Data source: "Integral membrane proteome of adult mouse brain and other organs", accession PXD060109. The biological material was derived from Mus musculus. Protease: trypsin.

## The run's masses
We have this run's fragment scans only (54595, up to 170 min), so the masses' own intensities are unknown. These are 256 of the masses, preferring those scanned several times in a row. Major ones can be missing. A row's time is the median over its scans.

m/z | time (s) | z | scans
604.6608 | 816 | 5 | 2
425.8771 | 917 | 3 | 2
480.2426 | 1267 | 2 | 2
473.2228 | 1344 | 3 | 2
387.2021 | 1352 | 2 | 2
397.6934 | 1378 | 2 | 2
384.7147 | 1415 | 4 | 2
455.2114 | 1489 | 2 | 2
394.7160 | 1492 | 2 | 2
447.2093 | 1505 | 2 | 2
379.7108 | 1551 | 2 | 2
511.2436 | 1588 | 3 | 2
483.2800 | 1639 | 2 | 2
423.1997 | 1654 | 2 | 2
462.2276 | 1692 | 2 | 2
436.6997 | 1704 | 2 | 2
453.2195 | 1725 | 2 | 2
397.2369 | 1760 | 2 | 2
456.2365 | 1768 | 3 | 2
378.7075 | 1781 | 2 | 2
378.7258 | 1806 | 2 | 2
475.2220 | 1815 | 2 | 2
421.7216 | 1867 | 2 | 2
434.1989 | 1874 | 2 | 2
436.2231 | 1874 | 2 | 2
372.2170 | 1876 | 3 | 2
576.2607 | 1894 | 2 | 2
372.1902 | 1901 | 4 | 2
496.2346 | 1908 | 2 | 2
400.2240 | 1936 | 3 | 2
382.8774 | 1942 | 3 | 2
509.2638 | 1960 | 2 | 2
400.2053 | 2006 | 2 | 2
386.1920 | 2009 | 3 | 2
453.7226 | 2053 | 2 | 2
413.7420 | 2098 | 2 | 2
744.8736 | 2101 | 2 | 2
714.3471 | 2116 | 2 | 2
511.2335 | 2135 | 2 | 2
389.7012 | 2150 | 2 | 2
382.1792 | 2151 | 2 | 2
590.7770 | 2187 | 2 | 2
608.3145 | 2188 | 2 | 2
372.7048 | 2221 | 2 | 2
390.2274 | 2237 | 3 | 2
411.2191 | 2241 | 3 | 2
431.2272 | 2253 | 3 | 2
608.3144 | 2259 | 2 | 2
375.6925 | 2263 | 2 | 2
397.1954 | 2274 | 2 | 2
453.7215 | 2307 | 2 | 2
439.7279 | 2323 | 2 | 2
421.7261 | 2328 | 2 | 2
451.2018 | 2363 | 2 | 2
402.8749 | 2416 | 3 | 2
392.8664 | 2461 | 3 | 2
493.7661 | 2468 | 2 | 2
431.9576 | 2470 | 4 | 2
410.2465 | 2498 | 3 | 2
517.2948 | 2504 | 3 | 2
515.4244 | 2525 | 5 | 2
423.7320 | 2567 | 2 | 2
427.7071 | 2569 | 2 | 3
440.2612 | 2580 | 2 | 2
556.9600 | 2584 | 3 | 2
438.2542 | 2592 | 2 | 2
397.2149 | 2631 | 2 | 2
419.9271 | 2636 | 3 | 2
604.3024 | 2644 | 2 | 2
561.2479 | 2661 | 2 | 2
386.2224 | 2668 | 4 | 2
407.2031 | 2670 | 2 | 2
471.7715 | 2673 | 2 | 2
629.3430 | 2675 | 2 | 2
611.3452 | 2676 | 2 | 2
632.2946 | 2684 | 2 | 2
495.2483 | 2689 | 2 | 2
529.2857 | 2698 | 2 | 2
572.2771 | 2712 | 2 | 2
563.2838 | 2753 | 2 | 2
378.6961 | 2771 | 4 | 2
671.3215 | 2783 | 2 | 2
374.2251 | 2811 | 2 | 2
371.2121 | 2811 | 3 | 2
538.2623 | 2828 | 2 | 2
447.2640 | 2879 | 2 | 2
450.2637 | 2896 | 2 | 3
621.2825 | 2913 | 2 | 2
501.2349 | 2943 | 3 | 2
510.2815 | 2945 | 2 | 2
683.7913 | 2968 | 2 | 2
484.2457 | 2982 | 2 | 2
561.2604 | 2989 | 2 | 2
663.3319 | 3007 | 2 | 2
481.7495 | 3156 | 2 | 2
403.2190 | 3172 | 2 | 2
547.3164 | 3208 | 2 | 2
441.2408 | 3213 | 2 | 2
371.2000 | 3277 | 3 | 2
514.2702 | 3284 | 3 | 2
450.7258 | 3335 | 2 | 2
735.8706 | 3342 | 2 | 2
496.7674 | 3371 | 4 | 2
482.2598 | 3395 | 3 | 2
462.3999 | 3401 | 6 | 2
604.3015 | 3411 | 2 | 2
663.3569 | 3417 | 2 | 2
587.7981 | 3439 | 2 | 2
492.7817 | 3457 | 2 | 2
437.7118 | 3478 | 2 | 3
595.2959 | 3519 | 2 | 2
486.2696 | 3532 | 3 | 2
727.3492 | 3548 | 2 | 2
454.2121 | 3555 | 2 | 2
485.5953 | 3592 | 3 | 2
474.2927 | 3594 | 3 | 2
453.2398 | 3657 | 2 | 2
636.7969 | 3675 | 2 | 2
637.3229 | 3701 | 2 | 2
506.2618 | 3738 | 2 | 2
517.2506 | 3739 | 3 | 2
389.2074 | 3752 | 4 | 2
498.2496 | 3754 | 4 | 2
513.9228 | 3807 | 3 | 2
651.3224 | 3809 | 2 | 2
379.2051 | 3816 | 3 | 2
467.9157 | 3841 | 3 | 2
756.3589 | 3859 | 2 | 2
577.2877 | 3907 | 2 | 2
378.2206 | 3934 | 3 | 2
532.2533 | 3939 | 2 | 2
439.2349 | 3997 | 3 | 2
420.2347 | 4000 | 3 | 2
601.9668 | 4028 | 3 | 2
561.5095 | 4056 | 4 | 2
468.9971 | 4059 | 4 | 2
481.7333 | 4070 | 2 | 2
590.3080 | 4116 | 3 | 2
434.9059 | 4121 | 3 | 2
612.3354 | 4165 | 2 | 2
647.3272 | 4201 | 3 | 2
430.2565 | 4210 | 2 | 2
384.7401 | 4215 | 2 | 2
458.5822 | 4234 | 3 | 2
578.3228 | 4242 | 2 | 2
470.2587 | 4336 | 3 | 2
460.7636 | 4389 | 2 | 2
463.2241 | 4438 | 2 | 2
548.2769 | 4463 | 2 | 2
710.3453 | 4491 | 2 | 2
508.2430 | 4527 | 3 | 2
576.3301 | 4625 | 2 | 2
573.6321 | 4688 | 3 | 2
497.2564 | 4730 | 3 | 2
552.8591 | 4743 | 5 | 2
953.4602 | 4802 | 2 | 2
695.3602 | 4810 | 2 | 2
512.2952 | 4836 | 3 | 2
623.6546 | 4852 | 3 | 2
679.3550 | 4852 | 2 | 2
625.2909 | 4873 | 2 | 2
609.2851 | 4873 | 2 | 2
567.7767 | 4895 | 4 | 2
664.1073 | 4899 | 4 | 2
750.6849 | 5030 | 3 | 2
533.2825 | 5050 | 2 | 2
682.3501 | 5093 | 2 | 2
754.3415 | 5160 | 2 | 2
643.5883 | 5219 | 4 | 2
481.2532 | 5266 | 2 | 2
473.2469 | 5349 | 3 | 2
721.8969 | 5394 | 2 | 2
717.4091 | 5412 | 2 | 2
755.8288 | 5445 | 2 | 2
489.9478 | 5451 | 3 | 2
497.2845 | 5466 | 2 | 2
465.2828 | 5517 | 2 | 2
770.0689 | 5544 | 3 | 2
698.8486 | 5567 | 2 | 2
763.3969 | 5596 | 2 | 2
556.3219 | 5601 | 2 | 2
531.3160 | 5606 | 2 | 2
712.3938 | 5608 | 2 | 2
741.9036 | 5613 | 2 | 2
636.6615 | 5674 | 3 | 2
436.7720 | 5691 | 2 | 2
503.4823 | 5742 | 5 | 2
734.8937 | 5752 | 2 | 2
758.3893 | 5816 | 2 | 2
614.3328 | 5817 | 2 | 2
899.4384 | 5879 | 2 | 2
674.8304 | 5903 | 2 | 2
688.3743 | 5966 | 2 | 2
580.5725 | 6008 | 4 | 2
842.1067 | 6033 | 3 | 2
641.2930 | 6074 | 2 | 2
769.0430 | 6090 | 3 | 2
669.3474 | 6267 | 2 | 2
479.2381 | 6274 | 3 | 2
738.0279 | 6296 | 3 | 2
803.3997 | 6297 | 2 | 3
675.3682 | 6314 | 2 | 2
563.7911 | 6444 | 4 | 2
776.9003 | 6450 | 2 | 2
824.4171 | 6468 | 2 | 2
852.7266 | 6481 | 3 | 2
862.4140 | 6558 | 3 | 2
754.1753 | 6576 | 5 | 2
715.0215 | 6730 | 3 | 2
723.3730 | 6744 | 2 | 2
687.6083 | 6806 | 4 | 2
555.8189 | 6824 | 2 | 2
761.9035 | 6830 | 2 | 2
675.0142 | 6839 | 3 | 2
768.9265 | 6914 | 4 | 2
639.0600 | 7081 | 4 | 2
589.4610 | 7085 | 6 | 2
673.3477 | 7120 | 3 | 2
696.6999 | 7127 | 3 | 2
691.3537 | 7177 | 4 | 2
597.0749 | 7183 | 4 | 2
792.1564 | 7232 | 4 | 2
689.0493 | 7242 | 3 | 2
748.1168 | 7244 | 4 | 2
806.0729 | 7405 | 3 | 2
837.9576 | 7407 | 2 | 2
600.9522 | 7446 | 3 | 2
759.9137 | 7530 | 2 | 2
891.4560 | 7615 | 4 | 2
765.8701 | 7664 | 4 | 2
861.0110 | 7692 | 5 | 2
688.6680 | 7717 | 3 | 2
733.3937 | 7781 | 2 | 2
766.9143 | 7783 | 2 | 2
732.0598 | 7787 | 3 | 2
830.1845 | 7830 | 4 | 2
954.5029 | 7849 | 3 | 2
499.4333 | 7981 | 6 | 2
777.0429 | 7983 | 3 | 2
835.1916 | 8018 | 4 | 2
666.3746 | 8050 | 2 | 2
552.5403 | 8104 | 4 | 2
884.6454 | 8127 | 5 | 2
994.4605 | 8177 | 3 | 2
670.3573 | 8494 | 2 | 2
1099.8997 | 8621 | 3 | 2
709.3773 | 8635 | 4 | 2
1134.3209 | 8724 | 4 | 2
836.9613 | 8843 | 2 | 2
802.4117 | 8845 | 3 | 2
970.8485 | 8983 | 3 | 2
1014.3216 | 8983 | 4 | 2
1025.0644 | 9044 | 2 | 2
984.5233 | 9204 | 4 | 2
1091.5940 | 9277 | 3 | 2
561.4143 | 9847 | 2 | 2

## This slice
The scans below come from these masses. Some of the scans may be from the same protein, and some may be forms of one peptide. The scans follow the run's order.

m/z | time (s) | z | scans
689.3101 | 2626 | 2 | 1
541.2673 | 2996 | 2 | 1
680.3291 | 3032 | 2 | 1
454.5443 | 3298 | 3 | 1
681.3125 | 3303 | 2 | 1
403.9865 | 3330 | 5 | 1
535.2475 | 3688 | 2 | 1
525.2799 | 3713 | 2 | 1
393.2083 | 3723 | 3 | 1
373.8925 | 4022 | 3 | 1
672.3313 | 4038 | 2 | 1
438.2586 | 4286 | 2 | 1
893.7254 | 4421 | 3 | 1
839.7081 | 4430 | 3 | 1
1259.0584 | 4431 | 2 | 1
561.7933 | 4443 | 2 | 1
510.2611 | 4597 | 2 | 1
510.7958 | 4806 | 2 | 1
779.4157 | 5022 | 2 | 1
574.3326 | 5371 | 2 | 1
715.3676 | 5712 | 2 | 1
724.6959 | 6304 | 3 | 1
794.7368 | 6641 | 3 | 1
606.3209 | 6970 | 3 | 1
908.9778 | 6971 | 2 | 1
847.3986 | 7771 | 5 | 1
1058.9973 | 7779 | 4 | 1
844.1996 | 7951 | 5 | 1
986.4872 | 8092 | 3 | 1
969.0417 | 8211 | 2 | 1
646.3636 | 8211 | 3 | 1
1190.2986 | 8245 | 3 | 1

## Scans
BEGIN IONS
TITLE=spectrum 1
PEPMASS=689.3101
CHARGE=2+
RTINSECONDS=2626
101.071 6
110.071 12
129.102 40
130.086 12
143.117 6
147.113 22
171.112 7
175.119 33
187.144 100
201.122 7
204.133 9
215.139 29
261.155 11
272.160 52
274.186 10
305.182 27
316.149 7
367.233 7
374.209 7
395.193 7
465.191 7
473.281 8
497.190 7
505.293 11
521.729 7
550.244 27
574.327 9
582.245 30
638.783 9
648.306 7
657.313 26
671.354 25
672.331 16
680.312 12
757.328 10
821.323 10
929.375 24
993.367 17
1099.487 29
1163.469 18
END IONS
Peak assignments:
m/z 110.071: imm(H)
m/z 129.102: y1-H2O
m/z 130.086: y1-NH3
m/z 143.117: internal-LG-CO
m/z 147.113: y1
m/z 171.112: internal-LG
m/z 187.144: a2
m/z 215.139: b2
m/z 272.160: b3
m/z 367.233: b4-H2O
m/z 395.193: y3
m/z 465.191: y8-CH4SO²⁺
m/z 497.190: y8²⁺
m/z 550.244: y10-CH4SO²⁺
m/z 582.245: y10²⁺
m/z 638.783: y11²⁺
m/z 657.313: prec-CH4SO²⁺
m/z 680.312: prec-H2O²⁺
m/z 757.328: y6-CH4SO
m/z 821.323: y6
m/z 929.375: y8-CH4SO
m/z 993.367: y8
m/z 1163.469: y10
Possible identities:
  TLGLGDHC[+57.0215]ETM[+15.9949]K, 0.99
Protein: Integrin alpha-D (Itgad, Q3V0T4)

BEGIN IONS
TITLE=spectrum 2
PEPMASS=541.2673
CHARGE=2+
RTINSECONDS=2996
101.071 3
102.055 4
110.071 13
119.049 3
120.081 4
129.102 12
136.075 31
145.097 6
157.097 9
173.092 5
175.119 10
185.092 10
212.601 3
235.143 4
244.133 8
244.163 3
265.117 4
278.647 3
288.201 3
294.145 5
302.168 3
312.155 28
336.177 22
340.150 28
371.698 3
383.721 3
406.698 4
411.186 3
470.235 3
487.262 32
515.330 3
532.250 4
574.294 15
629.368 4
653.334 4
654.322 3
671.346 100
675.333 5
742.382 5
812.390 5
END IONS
Peak assignments:
m/z 101.071: imm(Q)
m/z 157.097: internal-PS-CO
m/z 175.119: y1
m/z 185.092: internal-PS
m/z 278.647: y5-H2O²⁺
m/z 312.155: a3
m/z 336.177: y6²⁺
m/z 340.150: b3
m/z 371.698: y7²⁺
m/z 411.186: b4
m/z 470.235: y4-NH3
m/z 487.262: y4
m/z 574.294: y5
m/z 653.334: y6-H2O
m/z 654.322: y6-NH3
m/z 671.346: y6
m/z 742.382: y7
Possible identities:
  [-17.0265]-QDIAPSPSQR, 0.99
Protein: Integrin alpha-D (Itgad, Q3V0T4) (or a close relative)

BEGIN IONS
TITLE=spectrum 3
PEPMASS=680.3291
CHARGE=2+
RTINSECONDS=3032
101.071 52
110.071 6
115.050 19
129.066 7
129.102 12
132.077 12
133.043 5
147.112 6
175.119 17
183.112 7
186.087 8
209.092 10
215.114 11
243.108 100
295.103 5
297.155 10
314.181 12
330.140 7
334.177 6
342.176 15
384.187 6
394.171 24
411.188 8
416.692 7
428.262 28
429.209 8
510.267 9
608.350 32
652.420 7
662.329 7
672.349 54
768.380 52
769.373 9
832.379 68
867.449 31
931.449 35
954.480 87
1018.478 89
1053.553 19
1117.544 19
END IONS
Peak assignments:
m/z 101.071: imm(Q)
m/z 115.050: b2
m/z 133.043: imm(C(cam))
m/z 175.119: y1
m/z 186.087: internal-GQ
m/z 215.114: a3
m/z 243.108: b3
m/z 314.181: y3-NH3
m/z 342.176: b4
m/z 416.692: y7²⁺
m/z 428.262: y4
m/z 429.209: b5
m/z 510.267: b6-H2O
m/z 608.350: y6-CH4SO
m/z 672.349: y6
m/z 768.380: y7-CH4SO
m/z 832.379: y7
m/z 867.449: y8-CH4SO
m/z 931.449: y8
m/z 954.480: y9-CH4SO
m/z 1018.478: y9
m/z 1053.553: y10-CH4SO
m/z 1117.544: y10
Possible identities:
  GGQVSVC[+57.0215]PM[+15.9949]PGVR, 0.99
Protein: Integrin alpha-D (Itgad, Q3V0T4)

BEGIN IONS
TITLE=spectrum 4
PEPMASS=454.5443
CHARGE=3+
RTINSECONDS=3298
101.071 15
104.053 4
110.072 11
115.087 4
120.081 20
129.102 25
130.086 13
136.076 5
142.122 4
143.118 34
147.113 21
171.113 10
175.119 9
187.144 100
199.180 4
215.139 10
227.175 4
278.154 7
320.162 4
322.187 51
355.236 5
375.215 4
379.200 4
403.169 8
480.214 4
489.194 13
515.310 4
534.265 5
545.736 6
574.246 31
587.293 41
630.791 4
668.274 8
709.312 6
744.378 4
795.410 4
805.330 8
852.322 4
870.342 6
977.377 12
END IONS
Compared with scan 1, this peptide measures about 15.99 Da lighter. The peaks in common include scan 1's b2 and y1. Shifted by that mass, divided by the ion's charge: that scan's y3 to 379.200, y6 to 805.330, y8 to 977.377, y8²⁺ to 489.194, y10²⁺ to 574.246.
Peak assignments:
m/z 104.053: imm(M)
m/z 110.072: imm(H)
m/z 129.102: y1-H2O
m/z 130.086: y1-NH3
m/z 143.118: internal-LG-CO
m/z 147.113: y1
m/z 171.113: internal-LG
m/z 187.144: a2
m/z 215.139: b2
m/z 278.154: y2
m/z 379.200: y3
m/z 403.169: y6²⁺
m/z 489.194: y8²⁺
m/z 545.736: y9²⁺
m/z 574.246: y10²⁺
m/z 630.791: y11²⁺
m/z 668.274: y5
m/z 805.330: y6
m/z 977.377: y8
Possible identities:
  TLGLGDHC[+57.0215]ETMK, 0.99
Protein: Integrin alpha-D (Itgad, Q3V0T4)

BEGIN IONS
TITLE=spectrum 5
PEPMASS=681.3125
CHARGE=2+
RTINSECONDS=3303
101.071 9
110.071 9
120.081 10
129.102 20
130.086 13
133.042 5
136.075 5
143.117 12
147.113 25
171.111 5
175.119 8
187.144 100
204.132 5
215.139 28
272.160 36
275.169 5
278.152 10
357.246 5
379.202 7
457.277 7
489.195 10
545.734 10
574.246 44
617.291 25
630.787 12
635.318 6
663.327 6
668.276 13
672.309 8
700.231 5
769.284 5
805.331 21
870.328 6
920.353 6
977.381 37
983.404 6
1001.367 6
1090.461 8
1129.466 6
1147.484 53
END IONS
Same neutral mass as scan 4, in a different charge state and at about the same time. The peaks in common include that scan's y3, y5, y6, y8, y8²⁺, y9²⁺, y10²⁺ and y11²⁺.
Peak assignments:
m/z 110.071: imm(H)
m/z 129.102: y1-H2O
m/z 130.086: y1-NH3
m/z 133.042: imm(C(cam))
m/z 143.117: internal-LG-CO
m/z 147.113: y1
m/z 171.111: internal-LG
m/z 187.144: a2
m/z 215.139: b2
m/z 272.160: b3
m/z 278.152: y2
m/z 379.202: y3
m/z 489.195: y8²⁺
m/z 545.734: y9²⁺
m/z 574.246: y10²⁺
m/z 630.787: y11²⁺
m/z 668.276: y5
m/z 672.309: prec-H2O²⁺
m/z 805.331: y6
m/z 920.353: y7
m/z 977.381: y8
m/z 1090.461: y9
m/z 1129.466: y10-H2O
m/z 1147.484: y10
Possible identities:
  TLGLGDHC[+57.0215]ETMK, 0.99
Protein: Integrin alpha-D (Itgad, Q3V0T4)

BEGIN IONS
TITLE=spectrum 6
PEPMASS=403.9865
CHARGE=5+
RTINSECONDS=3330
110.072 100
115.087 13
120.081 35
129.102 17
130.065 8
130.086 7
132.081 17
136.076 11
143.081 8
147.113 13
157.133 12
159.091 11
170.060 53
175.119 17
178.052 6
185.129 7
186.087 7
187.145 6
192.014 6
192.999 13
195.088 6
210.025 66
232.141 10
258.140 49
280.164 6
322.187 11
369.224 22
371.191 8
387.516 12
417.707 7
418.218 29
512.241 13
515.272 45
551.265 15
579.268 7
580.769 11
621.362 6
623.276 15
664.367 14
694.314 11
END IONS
Peak assignments:
m/z 110.072: imm(H)
m/z 159.091: imm(W)
m/z 175.119: y1
m/z 186.087: internal-QG
m/z 195.088: internal-HG
m/z 232.141: y2
m/z 258.140: y4²⁺
m/z 387.516: y10³⁺
m/z 418.218: y3
m/z 512.241: y9²⁺
m/z 515.272: y4
m/z 580.769: y10²⁺
Possible identities:
  WHC[+57.0215]GTTLHGEQGHPWGR, 0.90
Protein: Integrin alpha-D (Itgad, Q3V0T4) (or a close relative)

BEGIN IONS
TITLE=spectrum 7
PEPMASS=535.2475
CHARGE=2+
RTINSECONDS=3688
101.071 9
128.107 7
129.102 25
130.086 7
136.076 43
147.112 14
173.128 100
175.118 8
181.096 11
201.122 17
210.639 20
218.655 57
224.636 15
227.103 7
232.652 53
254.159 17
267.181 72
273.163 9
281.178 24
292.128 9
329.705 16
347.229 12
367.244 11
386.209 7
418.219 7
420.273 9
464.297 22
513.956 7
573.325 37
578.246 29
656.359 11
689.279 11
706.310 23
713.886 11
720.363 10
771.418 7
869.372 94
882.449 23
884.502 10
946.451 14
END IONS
Peak assignments:
m/z 101.071: imm(Q)
m/z 136.076: imm(Y)
m/z 173.128: a2
m/z 175.118: y1
m/z 201.122: b2
m/z 418.219: y3
m/z 578.246: y4
m/z 689.279: y5-NH3
m/z 706.310: y5
m/z 869.372: y6
Possible identities:
  TVYQC[+57.0215]WGR, 0.99
Protein: Integrin alpha-D (Itgad, Q3V0T4)

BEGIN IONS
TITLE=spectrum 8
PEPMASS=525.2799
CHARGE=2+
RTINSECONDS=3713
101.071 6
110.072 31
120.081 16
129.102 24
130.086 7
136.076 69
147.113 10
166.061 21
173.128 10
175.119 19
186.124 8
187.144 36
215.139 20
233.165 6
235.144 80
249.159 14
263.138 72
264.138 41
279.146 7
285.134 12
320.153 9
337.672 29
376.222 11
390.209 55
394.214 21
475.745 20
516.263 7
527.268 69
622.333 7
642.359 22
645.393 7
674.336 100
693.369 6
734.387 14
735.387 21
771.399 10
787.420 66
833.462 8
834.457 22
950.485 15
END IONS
Peak assignments:
m/z 110.072: imm(H)
m/z 120.081: imm(F)
m/z 136.076: imm(Y)
m/z 175.119: y1
m/z 235.144: a2
m/z 263.138: b2
m/z 264.138: y5²⁺
m/z 285.134: internal-FH
m/z 337.672: y6²⁺
m/z 376.222: b3
m/z 390.209: y4
m/z 394.214: y7²⁺
m/z 475.745: y8²⁺
m/z 527.268: y5
m/z 674.336: y6
m/z 787.420: y7
m/z 950.485: y8
Possible identities:
  VYIFHGASR, 0.99
Protein: Integrin alpha-D (Itgad, Q3V0T4) (or a close relative)

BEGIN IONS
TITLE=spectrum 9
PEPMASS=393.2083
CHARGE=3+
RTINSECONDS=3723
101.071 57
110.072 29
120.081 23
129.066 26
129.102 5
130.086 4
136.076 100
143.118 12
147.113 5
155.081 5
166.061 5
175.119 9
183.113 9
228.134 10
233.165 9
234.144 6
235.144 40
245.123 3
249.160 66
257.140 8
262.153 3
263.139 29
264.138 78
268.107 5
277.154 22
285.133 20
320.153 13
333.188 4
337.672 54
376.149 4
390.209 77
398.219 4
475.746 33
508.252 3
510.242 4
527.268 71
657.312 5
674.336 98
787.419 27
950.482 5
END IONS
Against scan 8, the neutral mass is about 128.06 Da heavier. The peaks in common include scan 8's y4, y5, y5²⁺, y6, y6²⁺, y7, y8 and y8²⁺.
Peak assignments:
m/z 101.071: a2
m/z 110.072: imm(H)
m/z 120.081: imm(F)
m/z 129.066: b2
m/z 136.076: imm(Y)
m/z 175.119: y1
m/z 228.134: b3
m/z 235.144: internal-VY-CO
m/z 245.123: y2-NH3
m/z 249.160: internal-YI-CO
m/z 257.140: internal-FH-CO
m/z 262.153: y2
m/z 263.139: internal-VY
m/z 264.138: y5²⁺
m/z 277.154: internal-YI
m/z 285.133: internal-FH
m/z 333.188: y3
m/z 337.672: y6²⁺
m/z 390.209: y4
m/z 398.219: internal-IFH
m/z 475.746: y8²⁺
m/z 510.242: y5-NH3
m/z 527.268: y5
m/z 657.312: y6-NH3
m/z 674.336: y6
m/z 787.419: y7
m/z 950.482: y8
Possible identities:
  GAVYIFHGASR, 0.99
Protein: Integrin alpha-D (Itgad, Q3V0T4) (or a close relative)

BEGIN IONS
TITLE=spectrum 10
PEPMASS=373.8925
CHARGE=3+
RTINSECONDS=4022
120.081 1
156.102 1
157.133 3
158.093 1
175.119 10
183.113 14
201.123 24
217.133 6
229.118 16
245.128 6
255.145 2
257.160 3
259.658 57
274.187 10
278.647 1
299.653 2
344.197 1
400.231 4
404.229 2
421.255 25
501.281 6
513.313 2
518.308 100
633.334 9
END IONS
Peak assignments:
m/z 158.093: y1-NH3
m/z 175.119: y1
m/z 255.145: y2-NH3
m/z 257.160: y5²⁺
m/z 400.231: y4
m/z 513.313: y5
Possible identities:
  GVHSLILGAPR, 0.90
Protein: Integrin alpha-D (Itgad, Q3V0T4) (or a close relative)

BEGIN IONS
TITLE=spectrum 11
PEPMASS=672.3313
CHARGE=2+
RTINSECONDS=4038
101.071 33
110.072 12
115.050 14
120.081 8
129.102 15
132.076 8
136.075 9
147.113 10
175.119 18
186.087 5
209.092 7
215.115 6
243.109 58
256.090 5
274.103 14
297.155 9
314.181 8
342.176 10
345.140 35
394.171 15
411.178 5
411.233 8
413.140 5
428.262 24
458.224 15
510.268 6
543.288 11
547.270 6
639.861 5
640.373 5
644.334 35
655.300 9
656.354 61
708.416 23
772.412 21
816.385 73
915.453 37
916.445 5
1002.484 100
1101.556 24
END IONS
Against scan 3, the neutral mass is about 16.00 Da lighter. Shared peaks include scan 3's b2, b3, b4, y1 and y4. Moved by the same mass: scan 3's y6 to 656.354, y7 to 816.385, y8 to 915.453, y9 to 1002.484, y10 to 1101.556.
Peak assignments:
m/z 101.071: imm(Q)
m/z 115.050: b2
m/z 175.119: y1
m/z 186.087: internal-GQ
m/z 215.115: a3
m/z 243.109: b3
m/z 314.181: y3-NH3
m/z 342.176: b4
m/z 411.233: y4-NH3
m/z 428.262: y4
m/z 510.268: b6-H2O
m/z 656.354: y6
m/z 816.385: y7
m/z 915.453: y8
m/z 1002.484: y9
m/z 1101.556: y10
Possible identities:
  GGQVSVC[+57.0215]PMPGVR, 0.99
Protein: Integrin alpha-D (Itgad, Q3V0T4)

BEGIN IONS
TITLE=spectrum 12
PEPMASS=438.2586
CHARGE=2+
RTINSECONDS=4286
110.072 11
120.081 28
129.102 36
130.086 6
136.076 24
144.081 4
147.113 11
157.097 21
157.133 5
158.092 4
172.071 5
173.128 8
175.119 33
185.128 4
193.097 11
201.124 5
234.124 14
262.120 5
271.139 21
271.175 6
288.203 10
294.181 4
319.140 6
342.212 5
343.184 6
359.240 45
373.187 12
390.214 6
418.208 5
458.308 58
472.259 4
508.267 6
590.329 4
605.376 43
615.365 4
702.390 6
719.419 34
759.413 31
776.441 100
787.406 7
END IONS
Peak assignments:
m/z 120.081: imm(F)
m/z 129.102: a2
m/z 157.097: b2
m/z 157.133: internal-AL-CO
m/z 158.092: y1-NH3
m/z 172.071: internal-GN
m/z 175.119: y1
m/z 185.128: internal-AL
m/z 234.124: internal-NF-CO
m/z 262.120: internal-NF
m/z 271.139: b3
m/z 271.175: y2-NH3
m/z 288.203: y2
m/z 319.140: internal-GNF
m/z 342.212: y3-NH3
m/z 359.240: y3
m/z 390.214: a4
m/z 418.208: b4
m/z 458.308: y4
m/z 605.376: y5
m/z 702.390: y6-NH3
m/z 719.419: y6
m/z 759.413: y7-NH3
m/z 776.441: y7
Possible identities:
  VGNFVALR, 0.99
Protein: Integrin alpha-D (Itgad, Q3V0T4)

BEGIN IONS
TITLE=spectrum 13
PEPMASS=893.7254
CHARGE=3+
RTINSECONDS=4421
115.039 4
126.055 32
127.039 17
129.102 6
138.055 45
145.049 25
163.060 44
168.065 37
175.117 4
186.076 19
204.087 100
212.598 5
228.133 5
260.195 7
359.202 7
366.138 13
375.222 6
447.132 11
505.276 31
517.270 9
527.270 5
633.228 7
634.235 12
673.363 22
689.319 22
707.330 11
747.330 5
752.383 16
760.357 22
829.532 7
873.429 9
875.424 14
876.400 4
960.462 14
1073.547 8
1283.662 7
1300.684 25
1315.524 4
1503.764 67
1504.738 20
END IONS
Peak assignments:
m/z 138.055: oxonium HexNAc fragment
m/z 168.065: oxonium HexNAc-2H2O
m/z 175.117: y1
m/z 186.076: oxonium HexNAc-H2O
m/z 204.087: oxonium HexNAc
m/z 228.133: b2
m/z 359.202: y3
m/z 366.138: oxonium HexHexNAc
m/z 517.270: y5
m/z 689.319: y7
m/z 752.383: Y1²⁺
m/z 760.357: y8
m/z 873.429: y9
m/z 960.462: y10
m/z 1073.547: y11
m/z 1300.684: Y0
m/z 1503.764: Y1
Possible identities:
  LN[+1378.4757]LSLAGDSAPSR, 0.90
Protein: Integrin alpha-D (Itgad, Q3V0T4)

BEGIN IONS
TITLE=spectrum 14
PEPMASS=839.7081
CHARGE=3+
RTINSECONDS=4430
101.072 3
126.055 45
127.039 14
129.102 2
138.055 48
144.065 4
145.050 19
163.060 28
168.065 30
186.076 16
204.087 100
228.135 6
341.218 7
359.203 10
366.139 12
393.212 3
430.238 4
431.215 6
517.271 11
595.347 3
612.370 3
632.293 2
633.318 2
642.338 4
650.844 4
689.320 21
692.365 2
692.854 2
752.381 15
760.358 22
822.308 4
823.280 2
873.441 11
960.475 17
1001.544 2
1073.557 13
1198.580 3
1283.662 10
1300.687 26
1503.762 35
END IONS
Peak assignments:
m/z 138.055: oxonium HexNAc fragment
m/z 144.065: oxonium HexNAc fragment
m/z 168.065: oxonium HexNAc-2H2O
m/z 186.076: oxonium HexNAc-H2O
m/z 204.087: oxonium HexNAc
m/z 228.135: b2
m/z 341.218: b3
m/z 359.203: y3
m/z 366.139: oxonium HexHexNAc
m/z 430.238: y4
m/z 517.271: y5
m/z 595.347: b6-NH3
m/z 612.370: b6
m/z 632.293: y6
m/z 650.844: Y0²⁺
m/z 689.320: y7
m/z 752.381: Y1²⁺
m/z 760.358: y8
m/z 873.441: y9
m/z 960.475: y10
m/z 1073.557: y11
m/z 1300.687: Y0
m/z 1503.762: Y1
Possible identities:
  LN[+1216.4229]LSLAGDSAPSR, 0.90
Protein: Integrin alpha-D (Itgad, Q3V0T4)

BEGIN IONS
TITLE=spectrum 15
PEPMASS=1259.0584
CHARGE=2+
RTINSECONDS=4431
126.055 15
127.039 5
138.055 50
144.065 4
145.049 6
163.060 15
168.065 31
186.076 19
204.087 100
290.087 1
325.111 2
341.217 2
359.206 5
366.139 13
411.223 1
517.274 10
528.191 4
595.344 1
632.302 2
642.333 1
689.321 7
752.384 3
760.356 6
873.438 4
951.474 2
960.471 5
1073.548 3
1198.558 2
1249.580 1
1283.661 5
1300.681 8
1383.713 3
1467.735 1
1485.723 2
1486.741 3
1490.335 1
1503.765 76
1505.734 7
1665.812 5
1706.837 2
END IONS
Peak assignments:
m/z 138.055: oxonium HexNAc fragment
m/z 144.065: oxonium HexNAc fragment
m/z 168.065: oxonium HexNAc-2H2O
m/z 186.076: oxonium HexNAc-H2O
m/z 204.087: oxonium HexNAc
m/z 341.217: b3
m/z 359.206: y3
m/z 366.139: oxonium HexHexNAc
m/z 411.223: b4-NH3
m/z 517.274: y5
m/z 528.191: oxonium Hex2HexNAc
m/z 595.344: b6-NH3
m/z 632.302: y6
m/z 689.321: y7
m/z 752.384: Y1²⁺
m/z 760.356: y8
m/z 873.438: y9
m/z 960.471: y10
m/z 1073.548: y11
m/z 1300.681: Y0
m/z 1503.765: Y1
m/z 1706.837: Y2
Possible identities:
  LN[+1216.4229]LSLAGDSAPSR, 0.90
Protein: Integrin alpha-D (Itgad, Q3V0T4)

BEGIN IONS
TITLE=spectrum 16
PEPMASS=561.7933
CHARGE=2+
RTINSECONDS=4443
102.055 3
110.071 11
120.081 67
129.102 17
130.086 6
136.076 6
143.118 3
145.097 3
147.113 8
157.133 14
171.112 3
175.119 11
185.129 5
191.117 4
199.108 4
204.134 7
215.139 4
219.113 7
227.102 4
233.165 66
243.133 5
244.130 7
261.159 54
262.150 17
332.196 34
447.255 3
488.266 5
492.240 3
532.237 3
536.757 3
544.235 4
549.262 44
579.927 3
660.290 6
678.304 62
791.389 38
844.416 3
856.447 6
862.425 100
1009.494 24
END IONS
Peak assignments:
m/z 102.055: imm(E)
m/z 120.081: imm(F)
m/z 157.133: internal-AI-CO
m/z 175.119: y1
m/z 185.129: internal-AI
m/z 191.117: internal-FA-CO
m/z 215.139: internal-IE-CO
m/z 219.113: internal-FA
m/z 233.165: a2
m/z 243.133: internal-IE
m/z 261.159: b2
m/z 262.150: y2
m/z 332.196: b3
m/z 492.240: y4
m/z 532.237: y5-NH3
m/z 549.262: y5
m/z 660.290: y6-H2O
m/z 678.304: y6
m/z 791.389: y7
m/z 844.416: y8-H2O
m/z 862.425: y8
m/z 1009.494: y9
Possible identities:
  IFAIEGTESR, 0.99
Protein: Integrin alpha-D (Itgad, Q3V0T4)

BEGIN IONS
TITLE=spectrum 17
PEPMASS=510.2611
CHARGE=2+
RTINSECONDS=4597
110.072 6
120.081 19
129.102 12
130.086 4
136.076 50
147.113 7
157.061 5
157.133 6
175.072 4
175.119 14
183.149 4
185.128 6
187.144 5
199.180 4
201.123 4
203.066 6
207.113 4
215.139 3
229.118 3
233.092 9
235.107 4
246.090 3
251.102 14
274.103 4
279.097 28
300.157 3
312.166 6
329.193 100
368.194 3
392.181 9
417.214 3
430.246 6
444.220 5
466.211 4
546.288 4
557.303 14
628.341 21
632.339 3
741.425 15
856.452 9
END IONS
Peak assignments:
m/z 136.076: imm(Y)
m/z 157.133: internal-LA-CO
m/z 175.119: y1
m/z 185.128: internal-LA
m/z 201.123: internal-DL-CO
m/z 229.118: internal-DL
m/z 251.102: a2
m/z 279.097: b2
m/z 300.157: internal-DLA
m/z 312.166: y3-NH3
m/z 329.193: y3
m/z 392.181: b3
m/z 444.220: y4
m/z 557.303: y5
m/z 628.341: y6
m/z 741.425: y7
m/z 856.452: y8
Possible identities:
  YDLALDPGR, 0.99
Protein: Integrin alpha-D (Itgad, Q3V0T4)

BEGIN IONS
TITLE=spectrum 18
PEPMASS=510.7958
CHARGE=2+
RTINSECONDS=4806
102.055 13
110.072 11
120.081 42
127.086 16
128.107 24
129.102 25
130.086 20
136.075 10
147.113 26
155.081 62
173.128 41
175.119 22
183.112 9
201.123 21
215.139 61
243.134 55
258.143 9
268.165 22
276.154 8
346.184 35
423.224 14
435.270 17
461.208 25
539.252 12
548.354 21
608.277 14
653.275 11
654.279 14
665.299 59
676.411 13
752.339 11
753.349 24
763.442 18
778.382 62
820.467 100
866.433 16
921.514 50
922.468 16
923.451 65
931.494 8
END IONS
Peak assignments:
m/z 120.081: imm(F)
m/z 173.128: a2
m/z 175.119: y1
m/z 183.112: b2-H2O
m/z 201.123: b2
m/z 258.143: b3
m/z 435.270: y3
m/z 548.354: y4
m/z 676.411: y5
m/z 763.442: y6
m/z 820.467: y7
m/z 921.514: y8
Possible identities:
  VTGSQLFLR, 0.99
Protein: Integrin alpha-D (Itgad, Q3V0T4)

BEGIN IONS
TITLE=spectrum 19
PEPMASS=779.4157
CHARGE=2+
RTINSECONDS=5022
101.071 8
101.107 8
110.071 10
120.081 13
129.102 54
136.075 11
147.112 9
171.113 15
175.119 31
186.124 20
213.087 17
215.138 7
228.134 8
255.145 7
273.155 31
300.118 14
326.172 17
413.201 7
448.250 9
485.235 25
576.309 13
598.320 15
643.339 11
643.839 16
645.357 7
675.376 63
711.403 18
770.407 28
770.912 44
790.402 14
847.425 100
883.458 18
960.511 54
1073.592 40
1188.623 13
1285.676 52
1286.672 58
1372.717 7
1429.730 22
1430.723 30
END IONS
Peak assignments:
m/z 101.071: imm(Q)
m/z 101.107: a1
m/z 171.113: internal-LG
m/z 175.119: y1
m/z 186.124: b2
m/z 213.087: internal-PD
m/z 228.134: internal-VQ
m/z 255.145: b3-H2O
m/z 273.155: b3
m/z 300.118: internal-SPD
m/z 326.172: internal-PDL
m/z 413.201: internal-SPDL
m/z 448.250: y4
m/z 485.235: b5
m/z 576.309: y5
m/z 598.320: b6
m/z 643.339: y12²⁺
m/z 643.839: y12²⁺ M+1
m/z 675.376: y6
m/z 711.403: b7
m/z 770.407: prec-H2O²⁺
m/z 770.912: prec-H2O²⁺ M+1
m/z 790.402: y7
m/z 847.425: y8
m/z 883.458: b9
m/z 960.511: y9
m/z 1073.592: y10
m/z 1188.623: y11
m/z 1285.676: y12
m/z 1286.672: y12 M+1
m/z 1372.717: y13
m/z 1429.730: y14
m/z 1430.723: y14 M+1
Possible identities:
  KGSPDLLGDVQSSVR, 0.99
Protein: Integrin alpha-D (Itgad, Q3V0T4)

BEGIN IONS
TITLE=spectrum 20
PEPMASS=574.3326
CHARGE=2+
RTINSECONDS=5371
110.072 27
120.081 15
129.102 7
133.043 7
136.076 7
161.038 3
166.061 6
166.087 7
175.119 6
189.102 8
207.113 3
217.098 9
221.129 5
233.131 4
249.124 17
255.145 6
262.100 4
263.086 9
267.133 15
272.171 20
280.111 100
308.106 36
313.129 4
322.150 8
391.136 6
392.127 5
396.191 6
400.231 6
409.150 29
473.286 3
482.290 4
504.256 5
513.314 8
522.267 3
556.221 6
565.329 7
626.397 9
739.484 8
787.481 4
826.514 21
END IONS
Relative to scan 10, the neutral mass is about 27.99 Da heavier. The peaks in common include that scan's y1, y4 and y5.
Peak assignments:
m/z 110.072: imm(H)
m/z 175.119: y1
m/z 255.145: y2-NH3
m/z 272.171: y2
m/z 322.150: b3
m/z 400.231: y4
m/z 473.286: y9-H2O²⁺
m/z 482.290: y9²⁺
m/z 504.256: b5-H2O
m/z 513.314: y5
m/z 522.267: b5
m/z 565.329: prec-H2O²⁺
m/z 626.397: y6
m/z 739.484: y7
m/z 826.514: y8
Possible identities:
  [+27.9949]-GVHSLILGAPR, 0.80
Protein: Integrin alpha-D (Itgad, Q3V0T4) (or a close relative), if the peptide is right

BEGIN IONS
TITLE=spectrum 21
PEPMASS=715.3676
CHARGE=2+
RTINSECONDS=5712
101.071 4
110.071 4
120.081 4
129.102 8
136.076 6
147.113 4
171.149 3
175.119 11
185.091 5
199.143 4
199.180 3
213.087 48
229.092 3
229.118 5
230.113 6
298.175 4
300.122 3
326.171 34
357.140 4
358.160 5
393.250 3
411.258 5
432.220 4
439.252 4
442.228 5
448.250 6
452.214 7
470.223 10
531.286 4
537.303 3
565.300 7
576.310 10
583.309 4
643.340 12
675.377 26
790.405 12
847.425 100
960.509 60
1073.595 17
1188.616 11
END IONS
Compared with scan 19, the neutral mass is about 128.10 Da lighter. Recurring here: scan 19's y5, y6, y7, y8, y9, y10, y11 and y12²⁺. Shifted by that mass: scan 19's b5 to 357.140 (b4 here), b6 to 470.223 (b5 here), b7 to 583.309 (b6 here).
Peak assignments:
m/z 101.071: imm(Q)
m/z 175.119: y1
m/z 185.091: internal-SP
m/z 213.087: internal-PD
m/z 229.118: internal-DL
m/z 326.171: internal-PDL
m/z 357.140: b4
m/z 439.252: internal-PDLL
m/z 442.228: a5
m/z 448.250: y4
m/z 452.214: b5-H2O
m/z 470.223: b5
m/z 537.303: y10²⁺
m/z 565.300: b6-H2O
m/z 576.310: y5
m/z 583.309: b6
m/z 643.340: y12²⁺
m/z 675.377: y6
m/z 790.405: y7
m/z 847.425: y8
m/z 960.509: y9
m/z 1073.595: y10
m/z 1188.616: y11
Possible identities:
  GSPDLLGDVQSSVR, 0.99
Protein: Integrin alpha-D (Itgad, Q3V0T4)

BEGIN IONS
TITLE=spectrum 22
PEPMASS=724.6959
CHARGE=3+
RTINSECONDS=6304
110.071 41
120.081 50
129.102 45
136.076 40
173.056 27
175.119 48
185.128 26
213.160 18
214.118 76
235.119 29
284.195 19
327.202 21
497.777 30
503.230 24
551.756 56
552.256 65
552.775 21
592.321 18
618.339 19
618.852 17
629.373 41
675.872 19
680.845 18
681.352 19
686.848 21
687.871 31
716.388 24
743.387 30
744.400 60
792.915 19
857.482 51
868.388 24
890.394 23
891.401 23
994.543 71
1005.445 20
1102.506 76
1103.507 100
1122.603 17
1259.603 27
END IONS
Peak assignments:
m/z 110.071: imm(H)
m/z 136.076: imm(Y)
m/z 173.056: b2
m/z 175.119: y1
m/z 284.195: internal-LIG
m/z 503.230: y7²⁺
m/z 551.756: y8²⁺
m/z 552.256: y8²⁺ M+1
m/z 868.388: y6
m/z 1005.445: y7
m/z 1102.506: y8
m/z 1103.507: y8 M+1
Possible identities:
  DGSTDLVLIGVPHYYEHTR, 0.90
Protein: Integrin alpha-D (Itgad, Q3V0T4) (or a close relative)

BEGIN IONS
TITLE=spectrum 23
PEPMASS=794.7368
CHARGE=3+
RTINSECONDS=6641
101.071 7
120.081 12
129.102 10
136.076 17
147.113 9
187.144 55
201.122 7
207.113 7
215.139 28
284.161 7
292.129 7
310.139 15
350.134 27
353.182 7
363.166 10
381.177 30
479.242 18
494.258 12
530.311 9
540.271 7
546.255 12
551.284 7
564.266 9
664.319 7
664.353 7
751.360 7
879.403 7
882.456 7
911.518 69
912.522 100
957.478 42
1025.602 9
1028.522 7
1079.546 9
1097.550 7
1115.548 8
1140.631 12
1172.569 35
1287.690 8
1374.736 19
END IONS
Peak assignments:
m/z 101.071: imm(Q)
m/z 120.081: imm(F)
m/z 129.102: y1-H2O
m/z 147.113: y1
m/z 310.139: b3-H2O
m/z 381.177: b4-H2O
m/z 479.242: y8²⁺
m/z 494.258: b5-H2O
m/z 530.311: y4
m/z 751.360: b7-H2O
m/z 882.456: b8
m/z 957.478: y8
m/z 1028.522: y9
m/z 1079.546: b10-H2O
m/z 1097.550: b10
m/z 1115.548: y10
m/z 1172.569: y11
Possible identities:
  EPTALQELNTIGSAPSQDHVFK, 0.90
Protein: Integrin alpha-D (Itgad, Q3V0T4)

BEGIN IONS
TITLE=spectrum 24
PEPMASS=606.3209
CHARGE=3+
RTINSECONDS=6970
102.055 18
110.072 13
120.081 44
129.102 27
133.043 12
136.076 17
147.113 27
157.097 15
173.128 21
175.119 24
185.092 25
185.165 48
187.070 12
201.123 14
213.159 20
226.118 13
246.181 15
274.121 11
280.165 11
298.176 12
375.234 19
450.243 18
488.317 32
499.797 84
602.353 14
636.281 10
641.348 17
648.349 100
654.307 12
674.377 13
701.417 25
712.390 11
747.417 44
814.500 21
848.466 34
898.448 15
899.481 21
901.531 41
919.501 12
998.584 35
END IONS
Peak assignments:
m/z 102.055: imm(E)
m/z 133.043: imm(C(cam))
m/z 175.119: y1
m/z 280.165: internal-PTV-H2O
m/z 298.176: internal-PTV
m/z 375.234: y3
m/z 488.317: y4
m/z 641.348: b6
m/z 648.349: y5
m/z 712.390: b7
m/z 747.417: y6
m/z 848.466: y7
m/z 898.448: b9
m/z 919.501: y8
Possible identities:
  TPTVLEAGEATVC[+57.0215]LTVR, 0.95
Protein: Integrin alpha-D (Itgad, Q3V0T4)
Apparently also in the isolation window: VLPSIVNEVLK (2+, m/z 605.87): y1 147.113, b2 213.159, y5 602.353, y6 701.417, y7 814.500, y8 901.531, y9 998.584

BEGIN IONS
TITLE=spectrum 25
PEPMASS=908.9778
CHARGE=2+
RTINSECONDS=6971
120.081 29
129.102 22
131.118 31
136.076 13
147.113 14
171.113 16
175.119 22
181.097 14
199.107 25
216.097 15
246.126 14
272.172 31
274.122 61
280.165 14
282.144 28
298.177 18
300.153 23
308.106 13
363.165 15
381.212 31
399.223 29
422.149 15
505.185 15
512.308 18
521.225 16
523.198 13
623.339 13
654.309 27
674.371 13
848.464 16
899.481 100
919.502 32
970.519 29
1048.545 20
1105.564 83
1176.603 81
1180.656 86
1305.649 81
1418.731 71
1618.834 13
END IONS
Same neutral mass as scan 24, at another charge and at about the same time. Recurring here: scan 24's y1, y7 and y8.
Peak assignments:
m/z 171.113: a2
m/z 175.119: y1
m/z 181.097: b2-H2O
m/z 199.107: b2
m/z 246.126: internal-C[+57.0215]L-CO
m/z 274.122: internal-C[+57.0215]L
m/z 280.165: internal-PTV-H2O
m/z 282.144: b3-H2O
m/z 298.177: internal-PTV
m/z 300.153: b3
m/z 381.212: b4-H2O
m/z 399.223: b4
m/z 512.308: b5
m/z 623.339: b6-H2O
m/z 848.464: y7
m/z 919.502: y8
m/z 1048.545: y9
m/z 1105.564: y10
m/z 1176.603: y11
m/z 1305.649: y12
m/z 1418.731: y13
m/z 1618.834: y15
Possible identities:
  TPTVLEAGEATVC[+57.0215]LTVR, 0.99
Protein: Integrin alpha-D (Itgad, Q3V0T4)

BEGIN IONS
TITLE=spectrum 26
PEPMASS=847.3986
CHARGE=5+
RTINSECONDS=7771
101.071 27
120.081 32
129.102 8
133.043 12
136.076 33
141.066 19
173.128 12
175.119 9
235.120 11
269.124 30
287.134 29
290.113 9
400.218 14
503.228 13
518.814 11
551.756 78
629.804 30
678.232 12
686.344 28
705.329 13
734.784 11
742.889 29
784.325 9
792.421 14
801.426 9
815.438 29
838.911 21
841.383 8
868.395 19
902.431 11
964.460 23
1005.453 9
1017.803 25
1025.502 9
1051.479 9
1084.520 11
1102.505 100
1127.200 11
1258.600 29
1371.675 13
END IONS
Relative to scan 22, this peptide measures about 2060.89 Da heavier. The peaks in common include that scan's y1, y6, y7, y7²⁺, y8 and y8²⁺.
Peak assignments:
m/z 101.071: imm(Q)
m/z 120.081: imm(F)
m/z 133.043: imm(C(cam))
m/z 136.076: imm(Y)
m/z 141.066: b2-H2O
m/z 175.119: y1
m/z 235.120: internal-PH
m/z 269.124: b3-H2O
m/z 287.134: b3
m/z 400.218: b4
m/z 503.228: y7²⁺
m/z 551.756: y8²⁺
m/z 629.804: y10²⁺
m/z 686.344: y11²⁺
m/z 705.329: y5
m/z 742.889: y12²⁺
m/z 792.421: y13²⁺
m/z 868.395: y6
m/z 902.431: y23³⁺
m/z 964.460: y25³⁺
m/z 1005.453: y7
m/z 1017.803: y26³⁺
m/z 1051.479: b11-H2O
m/z 1084.520: y28³⁺
m/z 1102.505: y8
m/z 1127.200: y30³⁺
m/z 1258.600: y10
m/z 1371.675: y11
Possible identities:
  GTQIGSYFGASLC[+57.0215]SVDM[+15.9949]DRDGSTDLVLIGVPHYYEHTR, 0.90
Protein: Integrin alpha-D (Itgad, Q3V0T4) (or a close relative)

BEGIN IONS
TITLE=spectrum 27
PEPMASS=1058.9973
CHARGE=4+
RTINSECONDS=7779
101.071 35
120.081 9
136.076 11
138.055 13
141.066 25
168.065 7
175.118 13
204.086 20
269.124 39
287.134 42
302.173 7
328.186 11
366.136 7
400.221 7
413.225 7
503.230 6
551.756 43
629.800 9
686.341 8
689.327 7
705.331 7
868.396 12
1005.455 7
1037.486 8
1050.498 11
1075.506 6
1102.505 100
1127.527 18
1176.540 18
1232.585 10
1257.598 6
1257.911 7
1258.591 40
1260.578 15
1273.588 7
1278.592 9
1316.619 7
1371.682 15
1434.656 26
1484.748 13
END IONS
Same neutral mass as scan 26, in a different charge state and at about the same time. Recurring here: that scan's y7, y7²⁺, y8, y8²⁺, y10, y10²⁺, y11 and y11²⁺.
Peak assignments:
m/z 101.071: imm(Q)
m/z 120.081: imm(F)
m/z 136.076: imm(Y)
m/z 141.066: b2-H2O
m/z 175.118: y1
m/z 269.124: b3-H2O
m/z 287.134: b3
m/z 328.186: internal-DLV
m/z 400.221: b4
m/z 413.225: y3
m/z 503.230: y7²⁺
m/z 551.756: y8²⁺
m/z 629.800: y10²⁺
m/z 686.341: y11²⁺
m/z 689.327: b7-H2O
m/z 705.331: y5
m/z 868.396: y6
m/z 1005.455: y7
m/z 1102.505: y8
m/z 1258.591: y10
m/z 1278.592: y34³⁺
m/z 1371.682: y11
m/z 1484.748: y12
Possible identities:
  GTQIGSYFGASLC[+57.0215]SVDM[+15.9949]DRDGSTDLVLIGVPHYYEHTR, 0.90
Protein: Integrin alpha-D (Itgad, Q3V0T4) (or a close relative)

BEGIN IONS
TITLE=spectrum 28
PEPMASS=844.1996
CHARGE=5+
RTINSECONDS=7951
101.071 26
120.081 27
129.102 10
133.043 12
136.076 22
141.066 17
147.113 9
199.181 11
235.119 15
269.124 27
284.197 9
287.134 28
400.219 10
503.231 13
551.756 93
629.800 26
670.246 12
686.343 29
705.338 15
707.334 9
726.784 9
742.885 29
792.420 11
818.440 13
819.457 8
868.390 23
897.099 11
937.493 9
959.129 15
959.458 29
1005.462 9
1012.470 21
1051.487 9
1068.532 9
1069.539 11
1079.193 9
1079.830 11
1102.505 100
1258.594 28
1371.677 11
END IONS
Against scan 26, this peptide measures about 15.99 Da lighter. Recurring here: scan 26's y8, y8²⁺, y10, y10²⁺, y11, y11²⁺, y12²⁺ and y13²⁺. Shifted by that mass, divided by the ion's charge: scan 26's y23³⁺ to 897.099, y25³⁺ to 959.129, y26³⁺ to 1012.470.
Peak assignments:
m/z 101.071: imm(Q)
m/z 120.081: imm(F)
m/z 133.043: imm(C(cam))
m/z 136.076: imm(Y)
m/z 141.066: b2-H2O
m/z 235.119: internal-PH
m/z 269.124: b3-H2O
m/z 284.197: internal-LIG
m/z 287.134: b3
m/z 400.219: b4
m/z 503.231: y7²⁺
m/z 551.756: y8²⁺
m/z 629.800: y10²⁺
m/z 686.343: y11²⁺
m/z 707.334: b7
m/z 742.885: y12²⁺
m/z 792.420: y13²⁺
m/z 868.390: y6
m/z 897.099: y23³⁺
m/z 959.129: y25³⁺
m/z 959.458: y25³⁺ M+1
m/z 1005.462: y7
m/z 1012.470: y26³⁺
m/z 1051.487: b11-H2O
m/z 1102.505: y8
m/z 1258.594: y10
m/z 1371.677: y11
Possible identities:
  GTQIGSYFGASLC[+57.0215]SVDMDRDGSTDLVLIGVPHYYEHTR, 0.90
Protein: Integrin alpha-D (Itgad, Q3V0T4) (or a close relative)

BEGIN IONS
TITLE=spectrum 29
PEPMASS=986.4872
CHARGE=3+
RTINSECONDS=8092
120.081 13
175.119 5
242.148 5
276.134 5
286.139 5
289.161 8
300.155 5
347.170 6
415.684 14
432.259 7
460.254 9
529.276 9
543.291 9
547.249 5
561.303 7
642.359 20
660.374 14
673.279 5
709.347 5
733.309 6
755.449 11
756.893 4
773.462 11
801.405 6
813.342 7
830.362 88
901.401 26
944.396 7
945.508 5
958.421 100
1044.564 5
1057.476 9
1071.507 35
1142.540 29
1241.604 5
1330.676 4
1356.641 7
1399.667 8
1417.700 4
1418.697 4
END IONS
Peak assignments:
m/z 120.081: imm(F)
m/z 175.119: y1
m/z 242.148: internal-AIG
m/z 276.134: b3
m/z 286.139: internal-LGD
m/z 289.161: y2
m/z 300.155: internal-LAD
m/z 347.170: b4
m/z 415.684: y7²⁺
m/z 432.259: a5
m/z 460.254: b5
m/z 543.291: b6-H2O
m/z 547.249: y4
m/z 561.303: b6
m/z 642.359: b7-H2O
m/z 660.374: b7
m/z 733.309: y6
m/z 755.449: b8-H2O
m/z 773.462: b8
m/z 813.342: y7-NH3
m/z 830.362: y7
m/z 901.401: y8
m/z 945.508: b10
m/z 958.421: y9
m/z 1044.564: b11
m/z 1071.507: y10
m/z 1142.540: y11
m/z 1241.604: y12
m/z 1330.676: b14
m/z 1356.641: y13
m/z 1399.667: b15-H2O
m/z 1417.700: b15
m/z 1418.697: b15 M+1
Possible identities:
  FGAALTVLGDVNGDSLADVAIGAPGEEENR, 0.99
Protein: Integrin alpha-D (Itgad, Q3V0T4) (or a close relative)

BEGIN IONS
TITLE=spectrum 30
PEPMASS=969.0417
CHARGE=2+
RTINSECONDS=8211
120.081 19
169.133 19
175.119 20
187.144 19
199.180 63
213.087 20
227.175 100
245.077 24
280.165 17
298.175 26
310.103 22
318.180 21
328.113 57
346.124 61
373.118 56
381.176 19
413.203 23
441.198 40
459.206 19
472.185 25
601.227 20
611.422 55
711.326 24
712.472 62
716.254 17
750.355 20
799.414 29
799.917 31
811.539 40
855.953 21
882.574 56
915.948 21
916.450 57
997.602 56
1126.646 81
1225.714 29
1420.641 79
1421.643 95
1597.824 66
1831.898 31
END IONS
Peak assignments:
m/z 175.119: y1
m/z 199.180: a2
m/z 213.087: internal-PD
m/z 227.175: b2
m/z 245.077: internal-ED
m/z 280.165: internal-VTP-H2O
m/z 298.175: internal-VTP
m/z 373.118: internal-PDC[+57.0215]
m/z 472.185: internal-PDC[+57.0215]V
m/z 601.227: internal-PDC[+57.0215]VE
m/z 611.422: y5
m/z 712.472: y6
m/z 716.254: internal-PDC[+57.0215]VED
m/z 799.414: y14²⁺
m/z 799.917: y14²⁺ M+1
m/z 811.539: y7
m/z 855.953: y15²⁺
m/z 882.574: y8
m/z 997.602: y9
m/z 1126.646: y10
m/z 1225.714: y11
m/z 1597.824: y14
Possible identities:
  LLLPDC[+57.0215]VEDAVTPIILR, 0.99
Protein: Integrin alpha-D (Itgad, Q3V0T4)

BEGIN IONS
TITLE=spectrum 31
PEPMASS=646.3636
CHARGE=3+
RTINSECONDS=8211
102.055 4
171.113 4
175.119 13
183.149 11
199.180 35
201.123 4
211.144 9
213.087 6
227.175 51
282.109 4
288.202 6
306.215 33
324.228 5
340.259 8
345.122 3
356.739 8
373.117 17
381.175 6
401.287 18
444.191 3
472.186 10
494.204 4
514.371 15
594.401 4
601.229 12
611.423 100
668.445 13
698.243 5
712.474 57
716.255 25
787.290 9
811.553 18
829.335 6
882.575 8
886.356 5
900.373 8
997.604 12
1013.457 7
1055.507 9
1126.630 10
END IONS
Same neutral mass as scan 30, in a different charge state and at about the same time. Recurring here: scan 30's b2, y1, y5, y6, y8 and y9.
Peak assignments:
m/z 102.055: imm(E)
m/z 171.113: internal-AV
m/z 175.119: y1
m/z 183.149: internal-LP-CO
m/z 199.180: a2
m/z 201.123: internal-VT
m/z 211.144: internal-LP
m/z 213.087: internal-PD
m/z 227.175: b2
m/z 288.202: y2
m/z 306.215: y5²⁺
m/z 324.228: internal-LLP
m/z 340.259: b3
m/z 356.739: y6²⁺
m/z 373.117: internal-PDC[+57.0215]
m/z 401.287: y3
m/z 472.186: internal-PDC[+57.0215]V
m/z 514.371: y4
m/z 594.401: y5-NH3
m/z 601.229: internal-PDC[+57.0215]VE
m/z 611.423: y5
m/z 712.474: y6
m/z 716.255: internal-PDC[+57.0215]VED
m/z 882.575: y8
m/z 997.604: y9
m/z 1055.507: b9
Possible identities:
  LLLPDC[+57.0215]VEDAVTPIILR, 0.99
Protein: Integrin alpha-D (Itgad, Q3V0T4)

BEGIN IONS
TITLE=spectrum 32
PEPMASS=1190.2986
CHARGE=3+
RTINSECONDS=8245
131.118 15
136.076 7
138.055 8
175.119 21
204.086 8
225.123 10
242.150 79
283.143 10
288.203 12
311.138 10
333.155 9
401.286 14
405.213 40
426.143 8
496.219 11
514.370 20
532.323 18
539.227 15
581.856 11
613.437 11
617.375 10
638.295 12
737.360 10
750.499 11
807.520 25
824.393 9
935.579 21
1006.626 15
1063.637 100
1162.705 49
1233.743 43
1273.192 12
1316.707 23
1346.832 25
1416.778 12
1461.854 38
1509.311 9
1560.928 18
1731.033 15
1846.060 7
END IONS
Peak assignments:
m/z 136.076: imm(Y)
m/z 175.119: y1
m/z 225.123: b2-NH3
m/z 242.150: b2
m/z 283.143: internal-YF-CO
m/z 288.203: y2
m/z 311.138: internal-YF
m/z 333.155: internal-FGQ
m/z 401.286: y3
m/z 405.213: b3
m/z 496.219: internal-QYFG
m/z 514.370: y4
m/z 532.323: y10²⁺
m/z 581.856: y11²⁺
m/z 613.437: y5
m/z 617.375: y12²⁺
m/z 737.360: b6
m/z 750.499: y6
m/z 807.520: y7
m/z 824.393: b7
m/z 935.579: y8
m/z 1063.637: y10
m/z 1162.705: y11
m/z 1233.743: y12
m/z 1273.192: y25²⁺
m/z 1316.707: y26²⁺
m/z 1346.832: y13
m/z 1461.854: y14
m/z 1509.311: y30²⁺
m/z 1560.928: y15
m/z 1731.033: y17
m/z 1846.060: y18
Possible identities:
  LQYFGQSLSGGQDLTQDGLVDLAVGAQGHVLLLR, 0.99
Protein: Integrin alpha-D (Itgad, Q3V0T4)

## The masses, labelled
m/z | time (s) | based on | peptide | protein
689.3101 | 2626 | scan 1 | TLGLGDHC[+57.0215]ETM[+15.9949]K | Itgad
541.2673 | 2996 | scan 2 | [-17.0265]-QDIAPSPSQR | Itgad (or a close relative)
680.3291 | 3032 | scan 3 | GGQVSVC[+57.0215]PM[+15.9949]PGVR | Itgad
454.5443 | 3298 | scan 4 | TLGLGDHC[+57.0215]ETMK | Itgad
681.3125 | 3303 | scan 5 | TLGLGDHC[+57.0215]ETMK | Itgad
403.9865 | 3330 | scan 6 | WHC[+57.0215]GTTLHGEQGHPWGR | Itgad (or a close relative)
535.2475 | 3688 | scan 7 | TVYQC[+57.0215]WGR | Itgad
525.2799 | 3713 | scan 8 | VYIFHGASR | Itgad (or a close relative)
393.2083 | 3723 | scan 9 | GAVYIFHGASR | Itgad (or a close relative)
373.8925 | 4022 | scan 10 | GVHSLILGAPR | Itgad (or a close relative)
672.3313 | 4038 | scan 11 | GGQVSVC[+57.0215]PMPGVR | Itgad
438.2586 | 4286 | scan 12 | VGNFVALR | Itgad
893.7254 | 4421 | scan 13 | LN[+1378.4757]LSLAGDSAPSR | Itgad
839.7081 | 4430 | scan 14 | LN[+1216.4229]LSLAGDSAPSR | Itgad
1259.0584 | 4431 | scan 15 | LN[+1216.4229]LSLAGDSAPSR | Itgad
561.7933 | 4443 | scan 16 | IFAIEGTESR | Itgad
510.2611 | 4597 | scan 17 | YDLALDPGR | Itgad
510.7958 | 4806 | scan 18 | VTGSQLFLR | Itgad
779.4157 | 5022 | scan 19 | KGSPDLLGDVQSSVR | Itgad
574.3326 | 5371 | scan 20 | [+27.9949]-GVHSLILGAPR (uncertain) | Itgad (or a close relative), if the peptide is right
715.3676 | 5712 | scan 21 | GSPDLLGDVQSSVR | Itgad
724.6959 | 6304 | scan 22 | DGSTDLVLIGVPHYYEHTR | Itgad (or a close relative)
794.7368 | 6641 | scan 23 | EPTALQELNTIGSAPSQDHVFK | Itgad
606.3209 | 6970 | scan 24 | TPTVLEAGEATVC[+57.0215]LTVR | Itgad
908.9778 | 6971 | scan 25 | TPTVLEAGEATVC[+57.0215]LTVR | Itgad
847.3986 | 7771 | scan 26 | GTQIGSYFGASLC[+57.0215]SVDM[+15.9949]DRDGSTDLVLIGVPHYYEHTR | Itgad (or a close relative)
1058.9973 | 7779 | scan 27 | GTQIGSYFGASLC[+57.0215]SVDM[+15.9949]DRDGSTDLVLIGVPHYYEHTR | Itgad (or a close relative)
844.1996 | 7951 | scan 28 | GTQIGSYFGASLC[+57.0215]SVDMDRDGSTDLVLIGVPHYYEHTR | Itgad (or a close relative)
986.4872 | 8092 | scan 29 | FGAALTVLGDVNGDSLADVAIGAPGEEENR | Itgad (or a close relative)
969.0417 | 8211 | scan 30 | LLLPDC[+57.0215]VEDAVTPIILR | Itgad
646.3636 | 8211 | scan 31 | LLLPDC[+57.0215]VEDAVTPIILR | Itgad
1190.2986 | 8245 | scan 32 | LQYFGQSLSGGQDLTQDGLVDLAVGAQGHVLLLR | Itgad

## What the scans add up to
- Scans 1, 2, 3, 4, 5, 6, 7, 8, 9, 10, 11, 12, 13, 14, 15, 16, 17, 18, 19, 21, 22, 23, 24, 25, 26, 27, 28, 29, 30, 31 and 32: 22 peptides of Integrin alpha-D (Itgad, Q3V0T4). These scans cover residues 302-331, 341-350, 424-434, 459-509, 512-622, 643-691 and 711-752 of its 1168 residues. 8 of the peptides could also come from a close relative. Scan 20 may belong here too.